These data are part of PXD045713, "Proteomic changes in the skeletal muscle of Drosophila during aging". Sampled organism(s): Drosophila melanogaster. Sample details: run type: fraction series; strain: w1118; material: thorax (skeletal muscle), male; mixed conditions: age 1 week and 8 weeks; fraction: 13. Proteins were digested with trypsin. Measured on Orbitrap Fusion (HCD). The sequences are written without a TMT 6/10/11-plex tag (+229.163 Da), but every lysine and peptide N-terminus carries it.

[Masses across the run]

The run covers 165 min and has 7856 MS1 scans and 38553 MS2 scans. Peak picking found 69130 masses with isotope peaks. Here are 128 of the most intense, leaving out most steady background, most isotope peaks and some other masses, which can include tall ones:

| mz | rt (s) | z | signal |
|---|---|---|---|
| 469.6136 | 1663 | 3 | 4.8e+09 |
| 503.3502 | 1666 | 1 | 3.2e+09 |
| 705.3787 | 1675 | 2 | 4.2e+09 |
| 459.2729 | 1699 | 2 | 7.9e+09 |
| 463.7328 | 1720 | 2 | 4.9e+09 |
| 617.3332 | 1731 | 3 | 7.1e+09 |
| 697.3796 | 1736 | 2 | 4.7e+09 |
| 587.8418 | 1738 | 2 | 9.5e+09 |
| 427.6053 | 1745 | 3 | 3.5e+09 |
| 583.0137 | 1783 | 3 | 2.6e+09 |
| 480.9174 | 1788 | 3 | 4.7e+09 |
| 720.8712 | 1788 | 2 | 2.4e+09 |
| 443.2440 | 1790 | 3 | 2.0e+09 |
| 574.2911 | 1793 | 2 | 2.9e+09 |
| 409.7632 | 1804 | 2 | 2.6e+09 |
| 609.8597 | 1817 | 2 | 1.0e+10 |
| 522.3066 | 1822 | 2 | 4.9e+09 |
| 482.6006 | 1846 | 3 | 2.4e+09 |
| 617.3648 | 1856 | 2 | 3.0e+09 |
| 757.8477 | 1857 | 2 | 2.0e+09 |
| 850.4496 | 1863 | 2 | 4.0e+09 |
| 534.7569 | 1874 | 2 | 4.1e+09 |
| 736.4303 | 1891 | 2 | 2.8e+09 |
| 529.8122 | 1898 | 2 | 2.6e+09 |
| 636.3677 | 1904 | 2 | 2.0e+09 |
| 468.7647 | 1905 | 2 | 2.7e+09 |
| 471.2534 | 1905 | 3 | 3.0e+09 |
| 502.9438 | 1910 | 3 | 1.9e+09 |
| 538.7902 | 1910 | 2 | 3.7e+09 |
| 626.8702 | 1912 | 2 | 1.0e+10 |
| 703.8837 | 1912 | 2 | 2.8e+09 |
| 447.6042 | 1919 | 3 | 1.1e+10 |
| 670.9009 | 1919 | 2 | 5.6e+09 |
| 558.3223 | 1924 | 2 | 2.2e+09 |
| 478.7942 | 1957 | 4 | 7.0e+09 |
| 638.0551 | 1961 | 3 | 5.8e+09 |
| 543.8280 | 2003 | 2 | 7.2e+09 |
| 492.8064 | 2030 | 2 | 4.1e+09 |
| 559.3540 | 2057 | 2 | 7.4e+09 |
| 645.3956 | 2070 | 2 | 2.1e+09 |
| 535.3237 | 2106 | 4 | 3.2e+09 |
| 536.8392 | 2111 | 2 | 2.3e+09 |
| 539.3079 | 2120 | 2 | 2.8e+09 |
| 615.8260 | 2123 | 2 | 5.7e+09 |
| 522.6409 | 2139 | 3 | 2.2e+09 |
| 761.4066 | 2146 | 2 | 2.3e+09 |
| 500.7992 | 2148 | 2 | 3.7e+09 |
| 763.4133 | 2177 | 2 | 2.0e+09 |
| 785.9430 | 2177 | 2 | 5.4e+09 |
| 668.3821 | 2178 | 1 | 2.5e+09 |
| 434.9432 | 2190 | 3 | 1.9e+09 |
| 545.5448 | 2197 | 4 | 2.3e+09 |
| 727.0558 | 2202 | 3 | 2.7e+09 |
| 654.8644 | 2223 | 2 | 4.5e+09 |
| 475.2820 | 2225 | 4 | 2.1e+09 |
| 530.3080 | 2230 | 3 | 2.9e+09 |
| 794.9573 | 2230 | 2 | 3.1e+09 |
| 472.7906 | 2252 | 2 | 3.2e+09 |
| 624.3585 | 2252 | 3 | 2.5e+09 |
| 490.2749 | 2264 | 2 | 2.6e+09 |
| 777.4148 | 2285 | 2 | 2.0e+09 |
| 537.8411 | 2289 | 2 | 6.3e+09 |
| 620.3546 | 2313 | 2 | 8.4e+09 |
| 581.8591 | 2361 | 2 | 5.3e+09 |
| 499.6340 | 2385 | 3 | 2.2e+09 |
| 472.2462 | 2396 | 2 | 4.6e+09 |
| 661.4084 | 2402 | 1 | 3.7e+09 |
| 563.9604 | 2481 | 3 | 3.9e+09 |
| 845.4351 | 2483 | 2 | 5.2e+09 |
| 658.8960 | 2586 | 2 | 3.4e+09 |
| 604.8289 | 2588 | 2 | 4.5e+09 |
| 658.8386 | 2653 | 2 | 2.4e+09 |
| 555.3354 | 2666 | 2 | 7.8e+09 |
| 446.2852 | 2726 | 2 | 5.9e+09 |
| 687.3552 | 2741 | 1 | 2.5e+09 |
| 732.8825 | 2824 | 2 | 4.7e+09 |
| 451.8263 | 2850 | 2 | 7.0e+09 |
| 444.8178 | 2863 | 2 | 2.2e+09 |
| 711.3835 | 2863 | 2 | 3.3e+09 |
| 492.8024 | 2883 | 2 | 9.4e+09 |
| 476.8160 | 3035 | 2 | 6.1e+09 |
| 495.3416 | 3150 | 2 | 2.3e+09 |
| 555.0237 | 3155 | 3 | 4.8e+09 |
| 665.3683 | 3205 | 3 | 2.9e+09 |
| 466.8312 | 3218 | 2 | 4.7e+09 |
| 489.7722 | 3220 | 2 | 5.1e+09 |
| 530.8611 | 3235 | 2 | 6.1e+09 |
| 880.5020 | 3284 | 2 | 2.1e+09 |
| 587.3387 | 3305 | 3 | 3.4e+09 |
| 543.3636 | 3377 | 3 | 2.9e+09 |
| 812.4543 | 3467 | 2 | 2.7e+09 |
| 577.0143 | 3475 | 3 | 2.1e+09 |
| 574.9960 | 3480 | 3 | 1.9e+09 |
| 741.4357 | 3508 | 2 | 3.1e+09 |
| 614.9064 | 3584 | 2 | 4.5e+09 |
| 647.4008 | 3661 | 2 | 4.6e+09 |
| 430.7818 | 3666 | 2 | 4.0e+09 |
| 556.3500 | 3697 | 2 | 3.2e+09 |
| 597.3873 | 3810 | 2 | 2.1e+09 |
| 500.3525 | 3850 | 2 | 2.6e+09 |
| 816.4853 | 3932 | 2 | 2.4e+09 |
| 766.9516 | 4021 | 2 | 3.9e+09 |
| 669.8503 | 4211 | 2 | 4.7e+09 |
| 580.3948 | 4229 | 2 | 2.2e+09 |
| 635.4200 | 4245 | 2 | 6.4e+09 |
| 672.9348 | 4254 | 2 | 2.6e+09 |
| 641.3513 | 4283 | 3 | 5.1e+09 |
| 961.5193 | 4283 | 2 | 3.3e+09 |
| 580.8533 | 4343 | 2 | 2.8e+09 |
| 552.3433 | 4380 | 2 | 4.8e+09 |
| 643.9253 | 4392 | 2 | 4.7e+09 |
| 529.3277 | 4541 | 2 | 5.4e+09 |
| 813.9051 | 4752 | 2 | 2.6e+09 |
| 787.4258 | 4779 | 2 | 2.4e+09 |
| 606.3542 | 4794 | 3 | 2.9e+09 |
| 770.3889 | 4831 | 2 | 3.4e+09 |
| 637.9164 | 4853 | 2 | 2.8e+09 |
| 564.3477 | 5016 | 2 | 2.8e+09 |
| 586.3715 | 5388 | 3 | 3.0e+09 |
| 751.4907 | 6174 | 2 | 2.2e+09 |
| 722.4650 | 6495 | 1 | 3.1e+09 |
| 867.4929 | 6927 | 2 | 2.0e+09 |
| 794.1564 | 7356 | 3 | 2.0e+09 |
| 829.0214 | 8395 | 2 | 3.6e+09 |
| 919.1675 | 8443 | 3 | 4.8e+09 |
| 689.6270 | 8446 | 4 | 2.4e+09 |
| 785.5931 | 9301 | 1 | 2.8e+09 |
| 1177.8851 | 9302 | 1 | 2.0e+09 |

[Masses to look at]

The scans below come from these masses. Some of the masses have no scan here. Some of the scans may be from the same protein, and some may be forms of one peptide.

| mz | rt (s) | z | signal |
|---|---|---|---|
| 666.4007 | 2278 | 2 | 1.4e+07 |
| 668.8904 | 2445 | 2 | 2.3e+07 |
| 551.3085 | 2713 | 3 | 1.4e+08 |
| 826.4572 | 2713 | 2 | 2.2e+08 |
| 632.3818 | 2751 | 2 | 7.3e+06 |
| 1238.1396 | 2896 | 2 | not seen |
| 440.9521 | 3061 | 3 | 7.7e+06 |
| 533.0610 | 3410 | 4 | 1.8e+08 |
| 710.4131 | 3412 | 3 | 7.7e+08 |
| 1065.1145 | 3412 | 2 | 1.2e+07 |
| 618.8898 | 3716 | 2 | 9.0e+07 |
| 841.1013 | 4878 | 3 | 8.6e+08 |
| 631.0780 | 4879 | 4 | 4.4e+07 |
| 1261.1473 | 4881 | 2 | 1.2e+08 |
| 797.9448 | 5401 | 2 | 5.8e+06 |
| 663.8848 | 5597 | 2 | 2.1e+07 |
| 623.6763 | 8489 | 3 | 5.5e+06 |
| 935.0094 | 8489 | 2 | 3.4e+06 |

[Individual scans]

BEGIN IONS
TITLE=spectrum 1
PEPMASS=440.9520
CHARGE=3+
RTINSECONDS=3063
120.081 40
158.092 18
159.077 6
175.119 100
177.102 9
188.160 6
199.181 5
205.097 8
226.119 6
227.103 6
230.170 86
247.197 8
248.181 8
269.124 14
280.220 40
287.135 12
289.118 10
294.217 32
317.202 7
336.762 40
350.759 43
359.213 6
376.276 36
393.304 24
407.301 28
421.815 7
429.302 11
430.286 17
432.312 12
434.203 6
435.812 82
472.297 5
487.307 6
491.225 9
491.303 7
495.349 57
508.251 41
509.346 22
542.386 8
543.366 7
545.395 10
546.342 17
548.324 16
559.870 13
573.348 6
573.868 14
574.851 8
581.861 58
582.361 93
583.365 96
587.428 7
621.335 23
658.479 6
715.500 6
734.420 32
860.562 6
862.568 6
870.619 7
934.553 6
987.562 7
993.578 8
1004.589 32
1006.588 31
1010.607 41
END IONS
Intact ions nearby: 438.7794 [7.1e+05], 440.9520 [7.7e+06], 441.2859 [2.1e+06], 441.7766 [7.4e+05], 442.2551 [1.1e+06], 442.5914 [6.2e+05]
Matched peaks:
y1+ 175.12
y3++ 226.12
y4+ 508.25
y5+ 621.34
y6+ 734.42
b1+ 587.43
b1++ 294.22
b2++ 350.76
b3++ 407.30
b4+ 870.62
b4++ 435.81
b5++ 509.35
b6++ 573.87
y1-NH3+ 158.09
y2-NH3+ 287.14
y3-NH3+ 434.20
y4-NH3+ 491.23
Imm-F 120.08
tag ion 230.17
Best match: KLIGFER [confident]
Source protein: GM01918p (HP1b, Q95SE0)

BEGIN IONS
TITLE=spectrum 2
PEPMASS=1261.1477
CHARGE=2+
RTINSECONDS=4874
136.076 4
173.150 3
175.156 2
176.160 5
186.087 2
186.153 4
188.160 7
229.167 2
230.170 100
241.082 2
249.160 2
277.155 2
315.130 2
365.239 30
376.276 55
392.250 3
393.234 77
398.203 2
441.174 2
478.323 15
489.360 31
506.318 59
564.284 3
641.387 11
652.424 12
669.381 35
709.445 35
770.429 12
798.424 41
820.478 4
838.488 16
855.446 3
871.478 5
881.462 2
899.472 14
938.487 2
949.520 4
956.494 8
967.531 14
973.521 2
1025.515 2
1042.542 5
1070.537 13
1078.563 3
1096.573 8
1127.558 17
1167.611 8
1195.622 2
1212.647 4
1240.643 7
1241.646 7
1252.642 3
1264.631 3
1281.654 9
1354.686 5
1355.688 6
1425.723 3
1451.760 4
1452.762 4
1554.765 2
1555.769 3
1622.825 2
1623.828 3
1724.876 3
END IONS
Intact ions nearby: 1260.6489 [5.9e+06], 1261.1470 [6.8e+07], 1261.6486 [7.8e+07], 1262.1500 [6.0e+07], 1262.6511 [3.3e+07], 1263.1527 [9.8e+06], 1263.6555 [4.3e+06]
Matched peaks:
y1+ 376.28
y2+ 489.36
y3+ 652.42
y4+ 709.45
y5+ 838.49
y6+ 967.53
y7+ 1096.57
y8+ 1167.61
y9+ 1281.65
y11+ 1451.76
y13+ 1622.83
b1+ 393.23
b2+ 506.32
b3+ 669.38
b4+ 798.42
b5+ 899.47
b6+ 956.49
b7+ 1070.54
b8+ 1127.56
b9+ 1240.64
b10+ 1354.69
b11+ 1425.72
b12+ 1554.77
y5-H2O+ 820.48
y6-H2O+ 949.52
y7-H2O+ 1078.56
y9-NH3+ 1264.63
b5-H2O+ 881.46
b6-H2O+ 938.49
a1+ 365.24
a2+ 478.32
a3+ 641.39
a4+ 770.43
a5+ 871.48
a7+ 1042.54
a9+ 1212.65
parent-NH3++ 1252.64
NA internal 186.09
LY-CO internal 249.16
LY internal 277.16
NAE internal 315.13
Imm-Y 136.08
tag ion 230.17
b9+ isotope 1241.65
b10+ isotope 1355.69
y11+ isotope 1452.76
b12+ isotope 1555.77
y13+ isotope 1623.83
Best match: YLYETGNGINAEEEGYLK [confident]
Source protein: Cuticular protein 49Aa (Cpr49Aa, A8DRW0)

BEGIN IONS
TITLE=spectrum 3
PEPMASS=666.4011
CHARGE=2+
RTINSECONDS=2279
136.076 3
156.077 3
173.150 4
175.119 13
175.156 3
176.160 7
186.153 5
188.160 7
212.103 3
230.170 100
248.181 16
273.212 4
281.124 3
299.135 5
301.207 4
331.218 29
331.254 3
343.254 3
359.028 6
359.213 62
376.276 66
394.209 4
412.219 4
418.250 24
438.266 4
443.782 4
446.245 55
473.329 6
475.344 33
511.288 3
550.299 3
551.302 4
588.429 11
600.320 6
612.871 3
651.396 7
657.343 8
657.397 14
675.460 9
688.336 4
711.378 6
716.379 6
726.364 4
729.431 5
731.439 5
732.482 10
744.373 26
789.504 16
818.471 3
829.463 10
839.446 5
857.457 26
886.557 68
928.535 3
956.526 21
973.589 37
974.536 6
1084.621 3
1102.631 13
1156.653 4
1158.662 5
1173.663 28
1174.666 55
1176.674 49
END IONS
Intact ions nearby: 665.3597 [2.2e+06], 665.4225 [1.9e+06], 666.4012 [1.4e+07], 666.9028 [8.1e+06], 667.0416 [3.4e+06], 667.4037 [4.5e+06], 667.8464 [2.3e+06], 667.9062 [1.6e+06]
Matched peaks:
y1+ 376.28
y2+ 475.34
y3+ 588.43
y4+ 675.46
y5+ 732.48
y6+ 789.50
y7+ 886.56
y7++ 443.78
y8+ 973.59
b1+ 359.21
b2+ 446.25
b4+ 600.32
b5+ 657.34
b6+ 744.37
b7+ 857.46
b8+ 956.53
b6-H2O+ 726.36
b7-H2O+ 839.45
a1+ 331.22
a2+ 418.25
a6+ 716.38
a7+ 829.46
a8+ 928.54
parent-H2O++ 657.40
PGG internal 212.10
SPGG internal 299.14
PGGSI internal 412.22
PGGSIV internal 511.29
tag ion 230.17
Best match: ESPGGSIVK [confident]
Source protein: sphingosine kinase (Sk2, Q9VZW0)

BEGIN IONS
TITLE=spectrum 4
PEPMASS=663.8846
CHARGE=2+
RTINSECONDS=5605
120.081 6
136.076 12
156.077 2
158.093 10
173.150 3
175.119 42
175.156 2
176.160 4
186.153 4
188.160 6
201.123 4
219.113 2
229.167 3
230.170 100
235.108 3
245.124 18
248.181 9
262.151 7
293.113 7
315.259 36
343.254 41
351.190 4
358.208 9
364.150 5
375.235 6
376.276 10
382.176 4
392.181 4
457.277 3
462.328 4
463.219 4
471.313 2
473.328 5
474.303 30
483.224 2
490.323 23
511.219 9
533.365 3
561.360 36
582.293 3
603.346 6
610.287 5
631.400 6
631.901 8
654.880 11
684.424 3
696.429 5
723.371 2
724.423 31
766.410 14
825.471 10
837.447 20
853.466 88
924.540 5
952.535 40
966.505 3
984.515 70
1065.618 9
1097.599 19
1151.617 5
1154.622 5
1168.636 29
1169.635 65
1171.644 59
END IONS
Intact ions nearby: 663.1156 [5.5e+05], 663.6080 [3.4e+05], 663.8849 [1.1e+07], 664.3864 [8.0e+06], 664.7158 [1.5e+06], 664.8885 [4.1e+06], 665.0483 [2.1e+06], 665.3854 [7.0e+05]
Matched peaks:
y1+ 175.12
y2+ 262.15
y3+ 375.24
y4+ 474.30
y5+ 603.35
y6+ 766.41
y7+ 837.45
y8+ 984.52
b1+ 343.25
b2+ 490.32
b3+ 561.36
b4+ 724.42
b5+ 853.47
b6+ 952.54
b7+ 1065.62
y1-NH3+ 158.09
y2-NH3+ 245.12
y3-NH3+ 358.21
y4-NH3+ 457.28
y8-H2O+ 966.51
a1+ 315.26
a2+ 462.33
a3+ 533.37
a4+ 696.43
a5+ 825.47
a6+ 924.54
parent-H2O++ 654.88
LS internal 201.12
FA internal 219.11
AY internal 235.11
YE internal 293.11
AYE internal 364.15
FAY internal 382.18
YEV internal 392.18
AYEV internal 463.22
FAYE internal 511.22
Imm-F 120.08
Imm-Y 136.08
tag ion 230.17
Best match: IFAYEVLSR [confident]
Source protein: TA01985p (CG31086-RA, D2NUI1)

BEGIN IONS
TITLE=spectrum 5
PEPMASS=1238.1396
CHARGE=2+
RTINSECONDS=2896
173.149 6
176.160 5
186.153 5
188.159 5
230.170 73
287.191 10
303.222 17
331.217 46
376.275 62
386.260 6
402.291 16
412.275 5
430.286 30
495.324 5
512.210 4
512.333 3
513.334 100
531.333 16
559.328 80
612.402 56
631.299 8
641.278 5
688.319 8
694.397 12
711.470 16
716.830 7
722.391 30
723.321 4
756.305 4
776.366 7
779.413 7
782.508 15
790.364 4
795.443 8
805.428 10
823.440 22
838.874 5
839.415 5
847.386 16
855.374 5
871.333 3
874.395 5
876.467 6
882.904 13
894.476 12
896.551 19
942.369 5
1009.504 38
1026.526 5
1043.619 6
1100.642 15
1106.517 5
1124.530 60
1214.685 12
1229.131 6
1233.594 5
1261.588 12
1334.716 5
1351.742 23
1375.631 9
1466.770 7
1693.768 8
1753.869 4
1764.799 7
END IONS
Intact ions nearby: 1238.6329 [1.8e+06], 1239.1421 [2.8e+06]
Matched peaks:
y1+ 376.28
y2+ 513.33
y3+ 612.40
y4+ 711.47
y5+ 782.51
y6+ 896.55
y7+ 1043.62
y8+ 1100.64
y9+ 1214.69
y10+ 1351.74
y11+ 1466.77
y14+ 1753.87
b1+ 331.22
b2+ 430.29
b3+ 559.33
b4+ 722.39
b5+ 823.44
b6+ 894.48
b7+ 1009.50
b8+ 1124.53
b9+ 1261.59
b9++ 631.30
b10+ 1375.63
b10++ 688.32
b11++ 716.83
b12++ 790.36
b13+ 1693.77
b13++ 847.39
b14+ 1764.80
b14++ 882.90
y2-H2O+ 495.32
y10-NH3+ 1334.72
b2-H2O+ 412.28
b5-H2O+ 805.43
b6-H2O+ 876.47
b8-H2O+ 1106.52
b13-NH3++ 838.87
b14-NH3++ 874.40
a1+ 303.22
a2+ 402.29
a3+ 531.33
a4+ 694.40
a5+ 795.44
a9+ 1233.59
parent-H2O++ 1229.13
tag ion 230.17
Best match: TVEYTADDHNGFNAVVHK [confident]
Source protein: Cuticular protein 62Bc, isoform A (Cpr62Bc, Q9W077)

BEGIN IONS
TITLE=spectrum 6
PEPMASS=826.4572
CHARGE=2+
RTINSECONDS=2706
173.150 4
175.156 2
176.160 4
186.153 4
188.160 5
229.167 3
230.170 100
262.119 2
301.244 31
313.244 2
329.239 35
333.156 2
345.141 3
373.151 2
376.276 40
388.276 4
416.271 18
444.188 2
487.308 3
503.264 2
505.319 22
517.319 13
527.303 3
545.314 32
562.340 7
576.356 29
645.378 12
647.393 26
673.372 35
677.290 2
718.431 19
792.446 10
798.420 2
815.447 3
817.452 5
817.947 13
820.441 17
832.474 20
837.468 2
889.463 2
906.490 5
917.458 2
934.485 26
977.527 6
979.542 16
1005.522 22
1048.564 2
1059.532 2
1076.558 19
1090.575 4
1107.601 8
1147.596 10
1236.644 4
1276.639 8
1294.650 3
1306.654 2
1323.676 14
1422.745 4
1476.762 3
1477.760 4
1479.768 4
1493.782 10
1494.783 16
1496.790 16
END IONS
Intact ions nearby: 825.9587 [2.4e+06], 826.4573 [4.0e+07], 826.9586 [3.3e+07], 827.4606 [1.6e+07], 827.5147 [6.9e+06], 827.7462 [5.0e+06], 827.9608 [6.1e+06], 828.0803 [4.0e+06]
Matched peaks:
y1+ 376.28
y2+ 505.32
y3+ 576.36
y4+ 647.39
y5+ 718.43
y6+ 832.47
y7+ 979.54
y8+ 1107.60
y9+ 1236.64
y10+ 1323.68
b1+ 329.24
b2+ 416.27
b3+ 545.31
b4+ 673.37
b5+ 820.44
b6+ 934.49
b7+ 1005.52
b8+ 1076.56
b9+ 1147.60
b10+ 1276.64
y2-H2O+ 487.31
y6-NH3+ 815.45
y8-NH3+ 1090.58
y10-NH3+ 1306.65
b3-H2O+ 527.30
b6-NH3+ 917.46
b8-NH3+ 1059.53
a1+ 301.24
a2+ 388.28
a3+ 517.32
a4+ 645.38
a5+ 792.45
a6+ 906.49
a7+ 977.53
a8+ 1048.56
parent-H2O++ 817.45
parent-NH3++ 817.95
FN internal 262.12
FNA internal 333.16
SEQ internal 345.14
tag ion 230.17
Best match: VSEQFNAAAEK [confident]
Source protein: Acyl-CoA-binding protein homolog (Acbp2, P42281)

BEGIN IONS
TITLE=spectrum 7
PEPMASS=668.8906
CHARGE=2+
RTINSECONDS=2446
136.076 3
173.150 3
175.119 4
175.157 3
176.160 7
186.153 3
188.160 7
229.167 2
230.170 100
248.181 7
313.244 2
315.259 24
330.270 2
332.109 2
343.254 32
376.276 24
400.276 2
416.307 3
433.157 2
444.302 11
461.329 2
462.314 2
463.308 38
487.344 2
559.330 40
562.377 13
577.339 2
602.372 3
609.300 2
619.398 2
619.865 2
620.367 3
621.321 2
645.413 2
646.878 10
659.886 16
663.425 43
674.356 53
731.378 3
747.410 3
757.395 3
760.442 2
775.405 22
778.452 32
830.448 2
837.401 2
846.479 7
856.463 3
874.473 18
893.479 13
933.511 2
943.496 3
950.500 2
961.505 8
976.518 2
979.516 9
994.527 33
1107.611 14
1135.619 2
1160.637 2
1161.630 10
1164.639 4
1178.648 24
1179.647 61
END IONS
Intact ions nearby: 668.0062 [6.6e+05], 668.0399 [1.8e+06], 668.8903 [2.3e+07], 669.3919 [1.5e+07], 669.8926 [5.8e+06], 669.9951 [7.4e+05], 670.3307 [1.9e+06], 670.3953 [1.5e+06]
Matched peaks:
y1+ 376.28
y2+ 463.31
y3+ 562.38
y4+ 663.43
y5+ 778.45
y6+ 893.48
y7+ 994.53
b1+ 343.25
b2+ 444.30
b3+ 559.33
b4+ 674.36
b5+ 775.41
b6+ 874.47
b7+ 961.51
y4-H2O+ 645.41
y5-H2O+ 760.44
y7-H2O+ 976.52
b5-H2O+ 757.40
b6-H2O+ 856.46
b7-H2O+ 943.50
a1+ 315.26
a2+ 416.31
a5+ 747.41
a6+ 846.48
a7+ 933.51
parent-H2O++ 659.89
TDD internal 332.11
TDDT internal 433.16
tag ion 230.17
Best match: LTDDTVSK [confident]
Source protein: NPC intracellular cholesterol transporter 1 homolog 1b (Npc1b, Q9VRC9)

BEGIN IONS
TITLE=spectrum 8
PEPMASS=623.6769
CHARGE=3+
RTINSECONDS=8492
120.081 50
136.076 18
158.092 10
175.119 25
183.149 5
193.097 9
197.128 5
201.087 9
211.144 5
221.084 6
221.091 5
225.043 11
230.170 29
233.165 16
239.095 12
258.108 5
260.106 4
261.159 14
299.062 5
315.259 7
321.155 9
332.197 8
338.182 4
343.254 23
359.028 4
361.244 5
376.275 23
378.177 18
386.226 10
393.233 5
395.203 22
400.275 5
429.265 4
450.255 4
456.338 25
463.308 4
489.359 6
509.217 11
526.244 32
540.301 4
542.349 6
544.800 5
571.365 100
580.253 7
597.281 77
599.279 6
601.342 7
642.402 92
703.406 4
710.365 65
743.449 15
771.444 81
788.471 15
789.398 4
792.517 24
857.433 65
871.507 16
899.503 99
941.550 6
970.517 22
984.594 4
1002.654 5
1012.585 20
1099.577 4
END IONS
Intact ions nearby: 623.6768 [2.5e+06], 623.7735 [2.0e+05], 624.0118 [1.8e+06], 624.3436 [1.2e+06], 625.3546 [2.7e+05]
Matched peaks:
y1+ 175.12
y2+ 338.18
y3+ 395.20
y4+ 526.24
y5+ 597.28
y6+ 710.37
y7+ 857.43
y8+ 970.52
b1+ 343.25
b2+ 456.34
b3+ 571.37
b4+ 642.40
b5+ 771.44
b6+ 899.50
b7+ 1012.59
y1-NH3+ 158.09
y2-NH3+ 321.16
y3-NH3+ 378.18
y4-NH3+ 509.22
y5-NH3+ 580.25
a1+ 315.26
a5+ 743.45
a6+ 871.51
a7+ 984.59
GY-CO internal 193.10
AE internal 201.09
GY internal 221.09
LF-CO internal 233.17
EQ internal 258.11
AMG internal 260.11
LF internal 261.16
FLA internal 332.20
Imm-F 120.08
Imm-Y 136.08
tag ion 230.17
Best match: LLDAEQLFLAMGYR [confident]
Source protein: Protein tamozhennic (tamo, Q9W1A4)

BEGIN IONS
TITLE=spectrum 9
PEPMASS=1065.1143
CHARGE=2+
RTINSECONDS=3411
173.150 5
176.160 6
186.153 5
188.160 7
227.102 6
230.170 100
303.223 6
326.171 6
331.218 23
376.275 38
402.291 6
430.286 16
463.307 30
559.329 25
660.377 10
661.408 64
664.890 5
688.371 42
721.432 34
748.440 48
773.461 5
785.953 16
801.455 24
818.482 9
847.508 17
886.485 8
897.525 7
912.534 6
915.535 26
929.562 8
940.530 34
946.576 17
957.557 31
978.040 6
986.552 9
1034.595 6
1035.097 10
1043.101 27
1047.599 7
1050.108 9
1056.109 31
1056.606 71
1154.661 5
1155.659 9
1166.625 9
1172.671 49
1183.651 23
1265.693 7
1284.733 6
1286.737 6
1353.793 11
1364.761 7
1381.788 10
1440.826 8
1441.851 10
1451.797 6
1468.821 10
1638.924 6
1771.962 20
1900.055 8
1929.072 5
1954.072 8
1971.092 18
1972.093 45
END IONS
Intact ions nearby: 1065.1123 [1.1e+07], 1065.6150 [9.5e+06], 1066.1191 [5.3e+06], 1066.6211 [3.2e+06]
Matched peaks:
y1+ 376.28
y2+ 463.31
y4+ 661.41
y5+ 748.44
y6+ 847.51
y7+ 946.58
y9+ 1172.67
y10++ 664.89
y11+ 1441.85
y11++ 721.43
y12++ 785.95
b1+ 331.22
b2+ 430.29
b3+ 559.33
b4+ 688.37
b5+ 801.46
b6+ 957.56
b8+ 1183.65
b10+ 1381.79
b11+ 1468.82
y9-H2O+ 1154.66
b6-NH3+ 940.53
b8-NH3+ 1166.63
b9-NH3+ 1265.69
b10-NH3+ 1364.76
b11-NH3+ 1451.80
a1+ 303.22
a2+ 402.29
a4+ 660.38
a5+ 773.46
a6+ 929.56
a8+ 1155.66
a10+ 1353.79
a11+ 1440.83
parent-H2O++ 1056.11
parent-NH3++ 1056.61
PE internal 227.10
PEV internal 326.17
tag ion 230.17
Best match: TVEELRPEVVSPTSK [confident]
Source protein: Small ribosomal subunit protein RACK1 (Rack1, O18640)

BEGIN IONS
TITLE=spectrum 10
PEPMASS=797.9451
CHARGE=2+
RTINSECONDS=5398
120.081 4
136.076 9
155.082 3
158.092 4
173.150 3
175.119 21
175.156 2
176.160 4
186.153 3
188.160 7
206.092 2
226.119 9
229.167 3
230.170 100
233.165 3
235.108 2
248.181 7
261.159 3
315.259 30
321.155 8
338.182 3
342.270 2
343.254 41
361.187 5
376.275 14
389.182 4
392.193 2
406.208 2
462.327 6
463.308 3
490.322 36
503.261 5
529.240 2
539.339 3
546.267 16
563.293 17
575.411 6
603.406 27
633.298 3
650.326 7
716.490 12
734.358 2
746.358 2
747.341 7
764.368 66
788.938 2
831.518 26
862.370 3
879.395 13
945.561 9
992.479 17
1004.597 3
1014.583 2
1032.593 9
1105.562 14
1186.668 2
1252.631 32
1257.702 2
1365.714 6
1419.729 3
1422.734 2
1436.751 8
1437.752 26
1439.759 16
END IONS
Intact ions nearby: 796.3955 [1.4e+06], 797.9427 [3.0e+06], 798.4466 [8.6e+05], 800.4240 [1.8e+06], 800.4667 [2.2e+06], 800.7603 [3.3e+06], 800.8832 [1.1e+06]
Matched peaks:
y1+ 175.12
y2+ 338.18
y5+ 563.29
y6+ 650.33
y7+ 764.37
y8+ 879.40
y9+ 992.48
y10+ 1105.56
y11+ 1252.63
b1+ 343.25
b2+ 490.32
b3+ 603.41
b4+ 716.49
b5+ 831.52
b6+ 945.56
b7+ 1032.59
b9+ 1186.67
b10+ 1257.70
y1-NH3+ 158.09
y2-NH3+ 321.16
y3-NH3+ 392.19
y5-NH3+ 546.27
y6-NH3+ 633.30
y7-H2O+ 746.36
y7-NH3+ 747.34
y8-NH3+ 862.37
b7-H2O+ 1014.58
a1+ 315.26
a2+ 462.33
a3+ 575.41
a7+ 1004.60
parent-H2O++ 788.94
PG internal 155.08
PGA internal 226.12
FI-CO internal 233.17
AY internal 235.11
FI internal 261.16
PGAY internal 389.18
Imm-F 120.08
Imm-Y 136.08
tag ion 230.17
Best match: IFIIDNSPGAYR [confident]
Source protein: CTD nuclear envelope phosphatase 1 homolog (Dd, Q9VRG7)

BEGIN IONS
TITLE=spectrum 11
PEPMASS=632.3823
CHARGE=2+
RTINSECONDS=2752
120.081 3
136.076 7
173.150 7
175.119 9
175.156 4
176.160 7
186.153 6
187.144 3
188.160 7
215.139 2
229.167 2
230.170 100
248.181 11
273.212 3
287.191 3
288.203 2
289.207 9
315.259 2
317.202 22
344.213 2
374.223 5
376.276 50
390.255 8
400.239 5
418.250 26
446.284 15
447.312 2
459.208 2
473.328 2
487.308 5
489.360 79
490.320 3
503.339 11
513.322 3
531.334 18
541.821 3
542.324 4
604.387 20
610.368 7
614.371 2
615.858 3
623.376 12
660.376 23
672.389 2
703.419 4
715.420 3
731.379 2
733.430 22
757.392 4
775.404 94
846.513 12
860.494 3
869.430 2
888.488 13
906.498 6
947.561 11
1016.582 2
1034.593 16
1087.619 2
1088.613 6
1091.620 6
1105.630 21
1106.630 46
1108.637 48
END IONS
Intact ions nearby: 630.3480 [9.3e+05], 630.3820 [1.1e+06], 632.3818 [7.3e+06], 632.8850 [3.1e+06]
Matched peaks:
y1+ 376.28
y2+ 489.36
y3+ 604.39
y4+ 733.43
y5+ 846.51
y6+ 947.56
b1+ 317.20
b2+ 418.25
b3+ 531.33
b4+ 660.38
b5+ 775.40
b6+ 888.49
y4-H2O+ 715.42
b2-H2O+ 400.24
b3-H2O+ 513.32
b5-H2O+ 757.39
a1+ 289.21
a2+ 390.26
a3+ 503.34
a6+ 860.49
parent-H2O++ 623.38
TI-CO internal 187.14
TI internal 215.14
TIED internal 459.21
tag ion 230.17
Best match: STIEDIK [possible] or STLEDIK [possible]
These differ only by I and L, which have the same mass.
Source protein: Uncharacterized protein (CG12982, B7Z095)

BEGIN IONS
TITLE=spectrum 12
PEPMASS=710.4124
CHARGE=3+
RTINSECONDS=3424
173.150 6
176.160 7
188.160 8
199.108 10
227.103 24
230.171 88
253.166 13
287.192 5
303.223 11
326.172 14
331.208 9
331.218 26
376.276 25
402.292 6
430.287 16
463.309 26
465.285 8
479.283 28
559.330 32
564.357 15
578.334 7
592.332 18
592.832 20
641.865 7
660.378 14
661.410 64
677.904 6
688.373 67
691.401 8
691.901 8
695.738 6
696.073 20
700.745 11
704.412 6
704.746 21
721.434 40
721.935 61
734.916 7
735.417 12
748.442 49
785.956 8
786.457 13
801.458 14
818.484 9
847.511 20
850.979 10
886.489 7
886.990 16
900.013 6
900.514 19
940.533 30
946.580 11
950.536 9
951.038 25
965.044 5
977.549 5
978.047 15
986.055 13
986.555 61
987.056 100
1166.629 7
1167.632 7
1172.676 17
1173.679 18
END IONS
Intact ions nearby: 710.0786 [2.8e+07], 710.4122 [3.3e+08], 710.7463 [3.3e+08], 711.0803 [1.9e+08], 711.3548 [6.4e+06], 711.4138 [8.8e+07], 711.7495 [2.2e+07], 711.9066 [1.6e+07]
Same neutral mass as scan 9, in a different charge state and at about the same time. Shared peaks include that scan's y2+, y4+, y5+, y6+, y7+, y9+, y11++ and y12++.
Matched peaks:
y1+ 376.28
y2+ 463.31
y3+ 564.36
y4+ 661.41
y4++ 331.21
y5+ 748.44
y6+ 847.51
y7+ 946.58
y9+ 1172.68
y11++ 721.43
y12++ 785.96
y14++ 900.01
b1+ 331.22
b2+ 430.29
b3+ 559.33
b4+ 688.37
b5+ 801.46
b6++ 479.28
b8++ 592.33
b9++ 641.87
b10++ 691.40
b11++ 734.92
y7-NH3++ 465.29
y9-NH3++ 578.33
b6-NH3+ 940.53
b8-NH3+ 1166.63
a1+ 303.22
a2+ 402.29
a4+ 660.38
parent-H2O+++ 704.41
PT internal 199.11
PE internal 227.10
PEV internal 326.17
tag ion 230.17
b8++ isotope 592.83
b10++ isotope 691.90
y11++ isotope 721.94
b11++ isotope 735.42
y12++ isotope 786.46
b8-NH3+ isotope 1167.63
y9+ isotope 1173.68
Best match: TVEELRPEVVSPTSK [confident]
Source protein: Small ribosomal subunit protein RACK1 (Rack1, O18640)

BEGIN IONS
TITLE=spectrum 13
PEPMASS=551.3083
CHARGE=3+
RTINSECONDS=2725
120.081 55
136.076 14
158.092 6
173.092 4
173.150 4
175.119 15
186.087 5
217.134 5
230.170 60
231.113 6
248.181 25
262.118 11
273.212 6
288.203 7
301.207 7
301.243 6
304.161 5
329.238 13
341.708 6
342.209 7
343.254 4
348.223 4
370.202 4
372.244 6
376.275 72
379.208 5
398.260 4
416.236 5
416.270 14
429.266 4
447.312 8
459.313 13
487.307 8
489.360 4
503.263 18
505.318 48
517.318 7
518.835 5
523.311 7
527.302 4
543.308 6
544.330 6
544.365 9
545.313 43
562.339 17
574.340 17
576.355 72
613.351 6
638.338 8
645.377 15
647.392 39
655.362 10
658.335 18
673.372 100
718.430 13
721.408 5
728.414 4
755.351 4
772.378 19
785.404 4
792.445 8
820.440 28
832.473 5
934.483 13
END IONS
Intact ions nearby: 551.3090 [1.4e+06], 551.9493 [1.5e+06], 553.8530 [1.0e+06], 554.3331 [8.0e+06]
Same neutral mass as scan 6, at another charge and at about the same time. Shared peaks include scan 6's b5+, b6+, y1+, y2+, y3+, y4+, y5+ and y6+.
Matched peaks:
y1+ 376.28
y2+ 505.32
y3+ 576.36
y4+ 647.39
y5+ 718.43
y6+ 832.47
b1+ 329.24
b2+ 416.27
b3+ 545.31
b4+ 673.37
b5+ 820.44
b6+ 934.48
y2-H2O+ 487.31
b2-H2O+ 398.26
b3-H2O+ 527.30
b4-H2O+ 655.36
a1+ 301.24
a3+ 517.32
a4+ 645.38
a5+ 792.45
NA-CO internal 158.09
NA internal 186.09
FN internal 262.12
Imm-F 120.08
tag ion 230.17
Best match: VSEQFNAAAEK [confident]
Source protein: Acyl-CoA-binding protein homolog (Acbp2, P42281)

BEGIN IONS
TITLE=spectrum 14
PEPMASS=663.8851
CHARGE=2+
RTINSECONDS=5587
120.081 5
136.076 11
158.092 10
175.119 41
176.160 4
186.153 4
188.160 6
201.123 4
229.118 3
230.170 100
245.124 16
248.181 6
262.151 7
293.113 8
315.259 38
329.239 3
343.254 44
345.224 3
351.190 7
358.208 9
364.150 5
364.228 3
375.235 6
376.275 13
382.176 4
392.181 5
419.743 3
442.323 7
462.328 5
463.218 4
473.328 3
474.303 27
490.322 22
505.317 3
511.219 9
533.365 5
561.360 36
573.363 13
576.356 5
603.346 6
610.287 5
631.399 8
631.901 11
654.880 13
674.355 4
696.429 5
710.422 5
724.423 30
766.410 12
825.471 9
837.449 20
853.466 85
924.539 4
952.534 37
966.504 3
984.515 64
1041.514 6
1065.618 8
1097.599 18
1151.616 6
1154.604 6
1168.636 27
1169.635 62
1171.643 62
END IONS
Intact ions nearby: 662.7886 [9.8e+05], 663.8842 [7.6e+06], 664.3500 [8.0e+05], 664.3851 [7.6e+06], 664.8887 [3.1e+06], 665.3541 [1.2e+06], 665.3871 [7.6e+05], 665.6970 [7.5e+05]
The same precursor as scan 4 and at about the same time. Recurring here: that scan's y1+, y2+, y3+, y4+, y5+, y6+, y7+ and y8+.
Matched peaks:
y1+ 175.12
y2+ 262.15
y3+ 375.24
y4+ 474.30
y5+ 603.35
y6+ 766.41
y7+ 837.45
y8+ 984.52
b1+ 343.25
b2+ 490.32
b3+ 561.36
b4+ 724.42
b5+ 853.47
b6+ 952.53
b7+ 1065.62
y1-NH3+ 158.09
y2-NH3+ 245.12
y3-NH3+ 358.21
y8-H2O+ 966.50
a1+ 315.26
a2+ 462.33
a3+ 533.37
a4+ 696.43
a5+ 825.47
a6+ 924.54
parent-H2O++ 654.88
LS internal 201.12
EV internal 229.12
YE internal 293.11
AYE internal 364.15
FAY internal 382.18
YEV internal 392.18
AYEV internal 463.22
FAYE internal 511.22
Imm-F 120.08
Imm-Y 136.08
tag ion 230.17
Best match: IFAYEVLSR [confident]
Source protein: TA01985p (CG31086-RA, D2NUI1)

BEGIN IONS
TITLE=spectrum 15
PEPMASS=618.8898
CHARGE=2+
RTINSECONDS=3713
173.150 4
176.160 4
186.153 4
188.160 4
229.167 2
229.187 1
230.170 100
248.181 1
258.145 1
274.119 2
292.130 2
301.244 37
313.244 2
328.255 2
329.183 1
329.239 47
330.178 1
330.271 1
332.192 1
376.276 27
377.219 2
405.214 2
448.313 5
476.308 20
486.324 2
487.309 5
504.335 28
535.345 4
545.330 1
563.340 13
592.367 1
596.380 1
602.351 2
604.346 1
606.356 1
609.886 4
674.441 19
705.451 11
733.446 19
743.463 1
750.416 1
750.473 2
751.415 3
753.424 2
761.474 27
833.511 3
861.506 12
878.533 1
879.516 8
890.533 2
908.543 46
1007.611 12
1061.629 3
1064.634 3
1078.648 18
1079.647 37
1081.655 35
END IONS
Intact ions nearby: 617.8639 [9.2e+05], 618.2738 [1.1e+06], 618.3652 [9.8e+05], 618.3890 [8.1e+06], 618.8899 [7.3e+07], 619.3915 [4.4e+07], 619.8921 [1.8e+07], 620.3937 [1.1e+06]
Matched peaks:
y1+ 376.28
y4+ 674.44
y5+ 761.47
y6+ 908.54
b1+ 329.24
b2+ 476.31
b3+ 563.34
b6+ 861.51
y5-H2O+ 743.46
y6-H2O+ 890.53
b3-H2O+ 545.33
a1+ 301.24
a2+ 448.31
a3+ 535.35
a6+ 833.51
parent-H2O++ 609.89
tag ion 230.17
Best match: VFSNALK [likely]
Source protein: Neurofibromin 1, isoform B (Nf1, Q9VBJ2), if the peptide is right

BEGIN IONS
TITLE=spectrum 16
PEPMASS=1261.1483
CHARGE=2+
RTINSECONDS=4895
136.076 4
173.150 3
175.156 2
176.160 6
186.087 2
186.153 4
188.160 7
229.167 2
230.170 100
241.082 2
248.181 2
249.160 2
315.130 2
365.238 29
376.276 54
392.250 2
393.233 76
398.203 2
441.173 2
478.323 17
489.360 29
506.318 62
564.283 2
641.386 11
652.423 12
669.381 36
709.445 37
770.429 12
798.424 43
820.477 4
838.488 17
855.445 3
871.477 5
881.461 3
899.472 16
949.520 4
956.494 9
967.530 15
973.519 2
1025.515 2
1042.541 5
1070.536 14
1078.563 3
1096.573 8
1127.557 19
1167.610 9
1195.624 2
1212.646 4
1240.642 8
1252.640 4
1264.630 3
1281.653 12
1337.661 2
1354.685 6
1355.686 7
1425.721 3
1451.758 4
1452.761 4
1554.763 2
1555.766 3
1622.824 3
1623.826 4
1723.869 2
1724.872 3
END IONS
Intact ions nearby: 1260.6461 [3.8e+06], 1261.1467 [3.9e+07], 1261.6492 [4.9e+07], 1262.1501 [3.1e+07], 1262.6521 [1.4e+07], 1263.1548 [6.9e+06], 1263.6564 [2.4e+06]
Same precursor as scan 2 and at about the same time. The peaks in common include that scan's y4+, y5+, y6+, y7+, y8+, y9+, y11+ and y13+.
Matched peaks:
y1+ 376.28
y2+ 489.36
y3+ 652.42
y4+ 709.45
y5+ 838.49
y6+ 967.53
y7+ 1096.57
y8+ 1167.61
y9+ 1281.65
y11+ 1451.76
y13+ 1622.82
y14+ 1723.87
b1+ 393.23
b2+ 506.32
b3+ 669.38
b4+ 798.42
b5+ 899.47
b6+ 956.49
b7+ 1070.54
b8+ 1127.56
b9+ 1240.64
b10+ 1354.69
b11+ 1425.72
b12+ 1554.76
y5-H2O+ 820.48
y6-H2O+ 949.52
y7-H2O+ 1078.56
y9-NH3+ 1264.63
b5-H2O+ 881.46
b10-NH3+ 1337.66
a1+ 365.24
a2+ 478.32
a3+ 641.39
a4+ 770.43
a5+ 871.48
a7+ 1042.54
a9+ 1212.65
parent-NH3++ 1252.64
NA internal 186.09
NAE internal 315.13
Imm-Y 136.08
tag ion 230.17
b10+ isotope 1355.69
y11+ isotope 1452.76
b12+ isotope 1555.77
y13+ isotope 1623.83
y14+ isotope 1724.87
Best match: YLYETGNGINAEEEGYLK [confident]
Source protein: Cuticular protein 49Aa (Cpr49Aa, A8DRW0)

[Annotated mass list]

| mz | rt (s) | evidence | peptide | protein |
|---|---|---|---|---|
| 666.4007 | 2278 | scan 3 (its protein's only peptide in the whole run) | ESPGGSIVK | Sk2 (rests on one peptide) |
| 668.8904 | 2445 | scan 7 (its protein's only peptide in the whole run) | LTDDTVSK | Npc1b (rests on one peptide) |
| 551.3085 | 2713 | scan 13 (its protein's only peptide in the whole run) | VSEQFNAAAEK | Acbp2 (rests on one peptide) |
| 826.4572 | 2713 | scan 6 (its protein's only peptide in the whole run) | VSEQFNAAAEK | Acbp2 (rests on one peptide) |
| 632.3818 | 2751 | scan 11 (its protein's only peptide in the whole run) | STIEDIK (I or L uncertain) | Uncharacterized protein (B7Z095) (rests on one peptide) |
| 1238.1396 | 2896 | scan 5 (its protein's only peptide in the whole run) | TVEYTADDHNGFNAVVHK | Cpr62Bc (rests on one peptide) |
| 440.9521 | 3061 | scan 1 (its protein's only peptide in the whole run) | KLIGFER | HP1b (rests on one peptide) |
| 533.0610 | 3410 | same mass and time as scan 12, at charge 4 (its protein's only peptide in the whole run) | TVEELRPEVVSPTSK | Rack1 (rests on one peptide) |
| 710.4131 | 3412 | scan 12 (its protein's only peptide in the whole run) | TVEELRPEVVSPTSK | Rack1 (rests on one peptide) |
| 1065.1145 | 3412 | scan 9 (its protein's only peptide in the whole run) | TVEELRPEVVSPTSK | Rack1 (rests on one peptide) |
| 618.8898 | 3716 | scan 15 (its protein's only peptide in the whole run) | VFSNALK (uncertain) | Nf1, if the peptide is right (rests on one peptide) |
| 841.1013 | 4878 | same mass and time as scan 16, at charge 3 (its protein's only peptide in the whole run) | YLYETGNGINAEEEGYLK | Cpr49Aa (rests on one peptide) |
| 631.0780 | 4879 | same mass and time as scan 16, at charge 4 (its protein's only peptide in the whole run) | YLYETGNGINAEEEGYLK | Cpr49Aa (rests on one peptide) |
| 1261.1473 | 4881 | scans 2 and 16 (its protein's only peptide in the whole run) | YLYETGNGINAEEEGYLK | Cpr49Aa (rests on one peptide) |
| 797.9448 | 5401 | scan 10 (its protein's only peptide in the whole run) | IFIIDNSPGAYR | Dd (rests on one peptide) |
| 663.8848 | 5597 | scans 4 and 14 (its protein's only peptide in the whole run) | IFAYEVLSR | TA01985p (D2NUI1) (rests on one peptide) |
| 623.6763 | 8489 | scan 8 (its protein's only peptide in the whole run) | LLDAEQLFLAMGYR | tamo (rests on one peptide) |
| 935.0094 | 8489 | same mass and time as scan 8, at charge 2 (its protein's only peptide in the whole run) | LLDAEQLFLAMGYR | tamo (rests on one peptide) |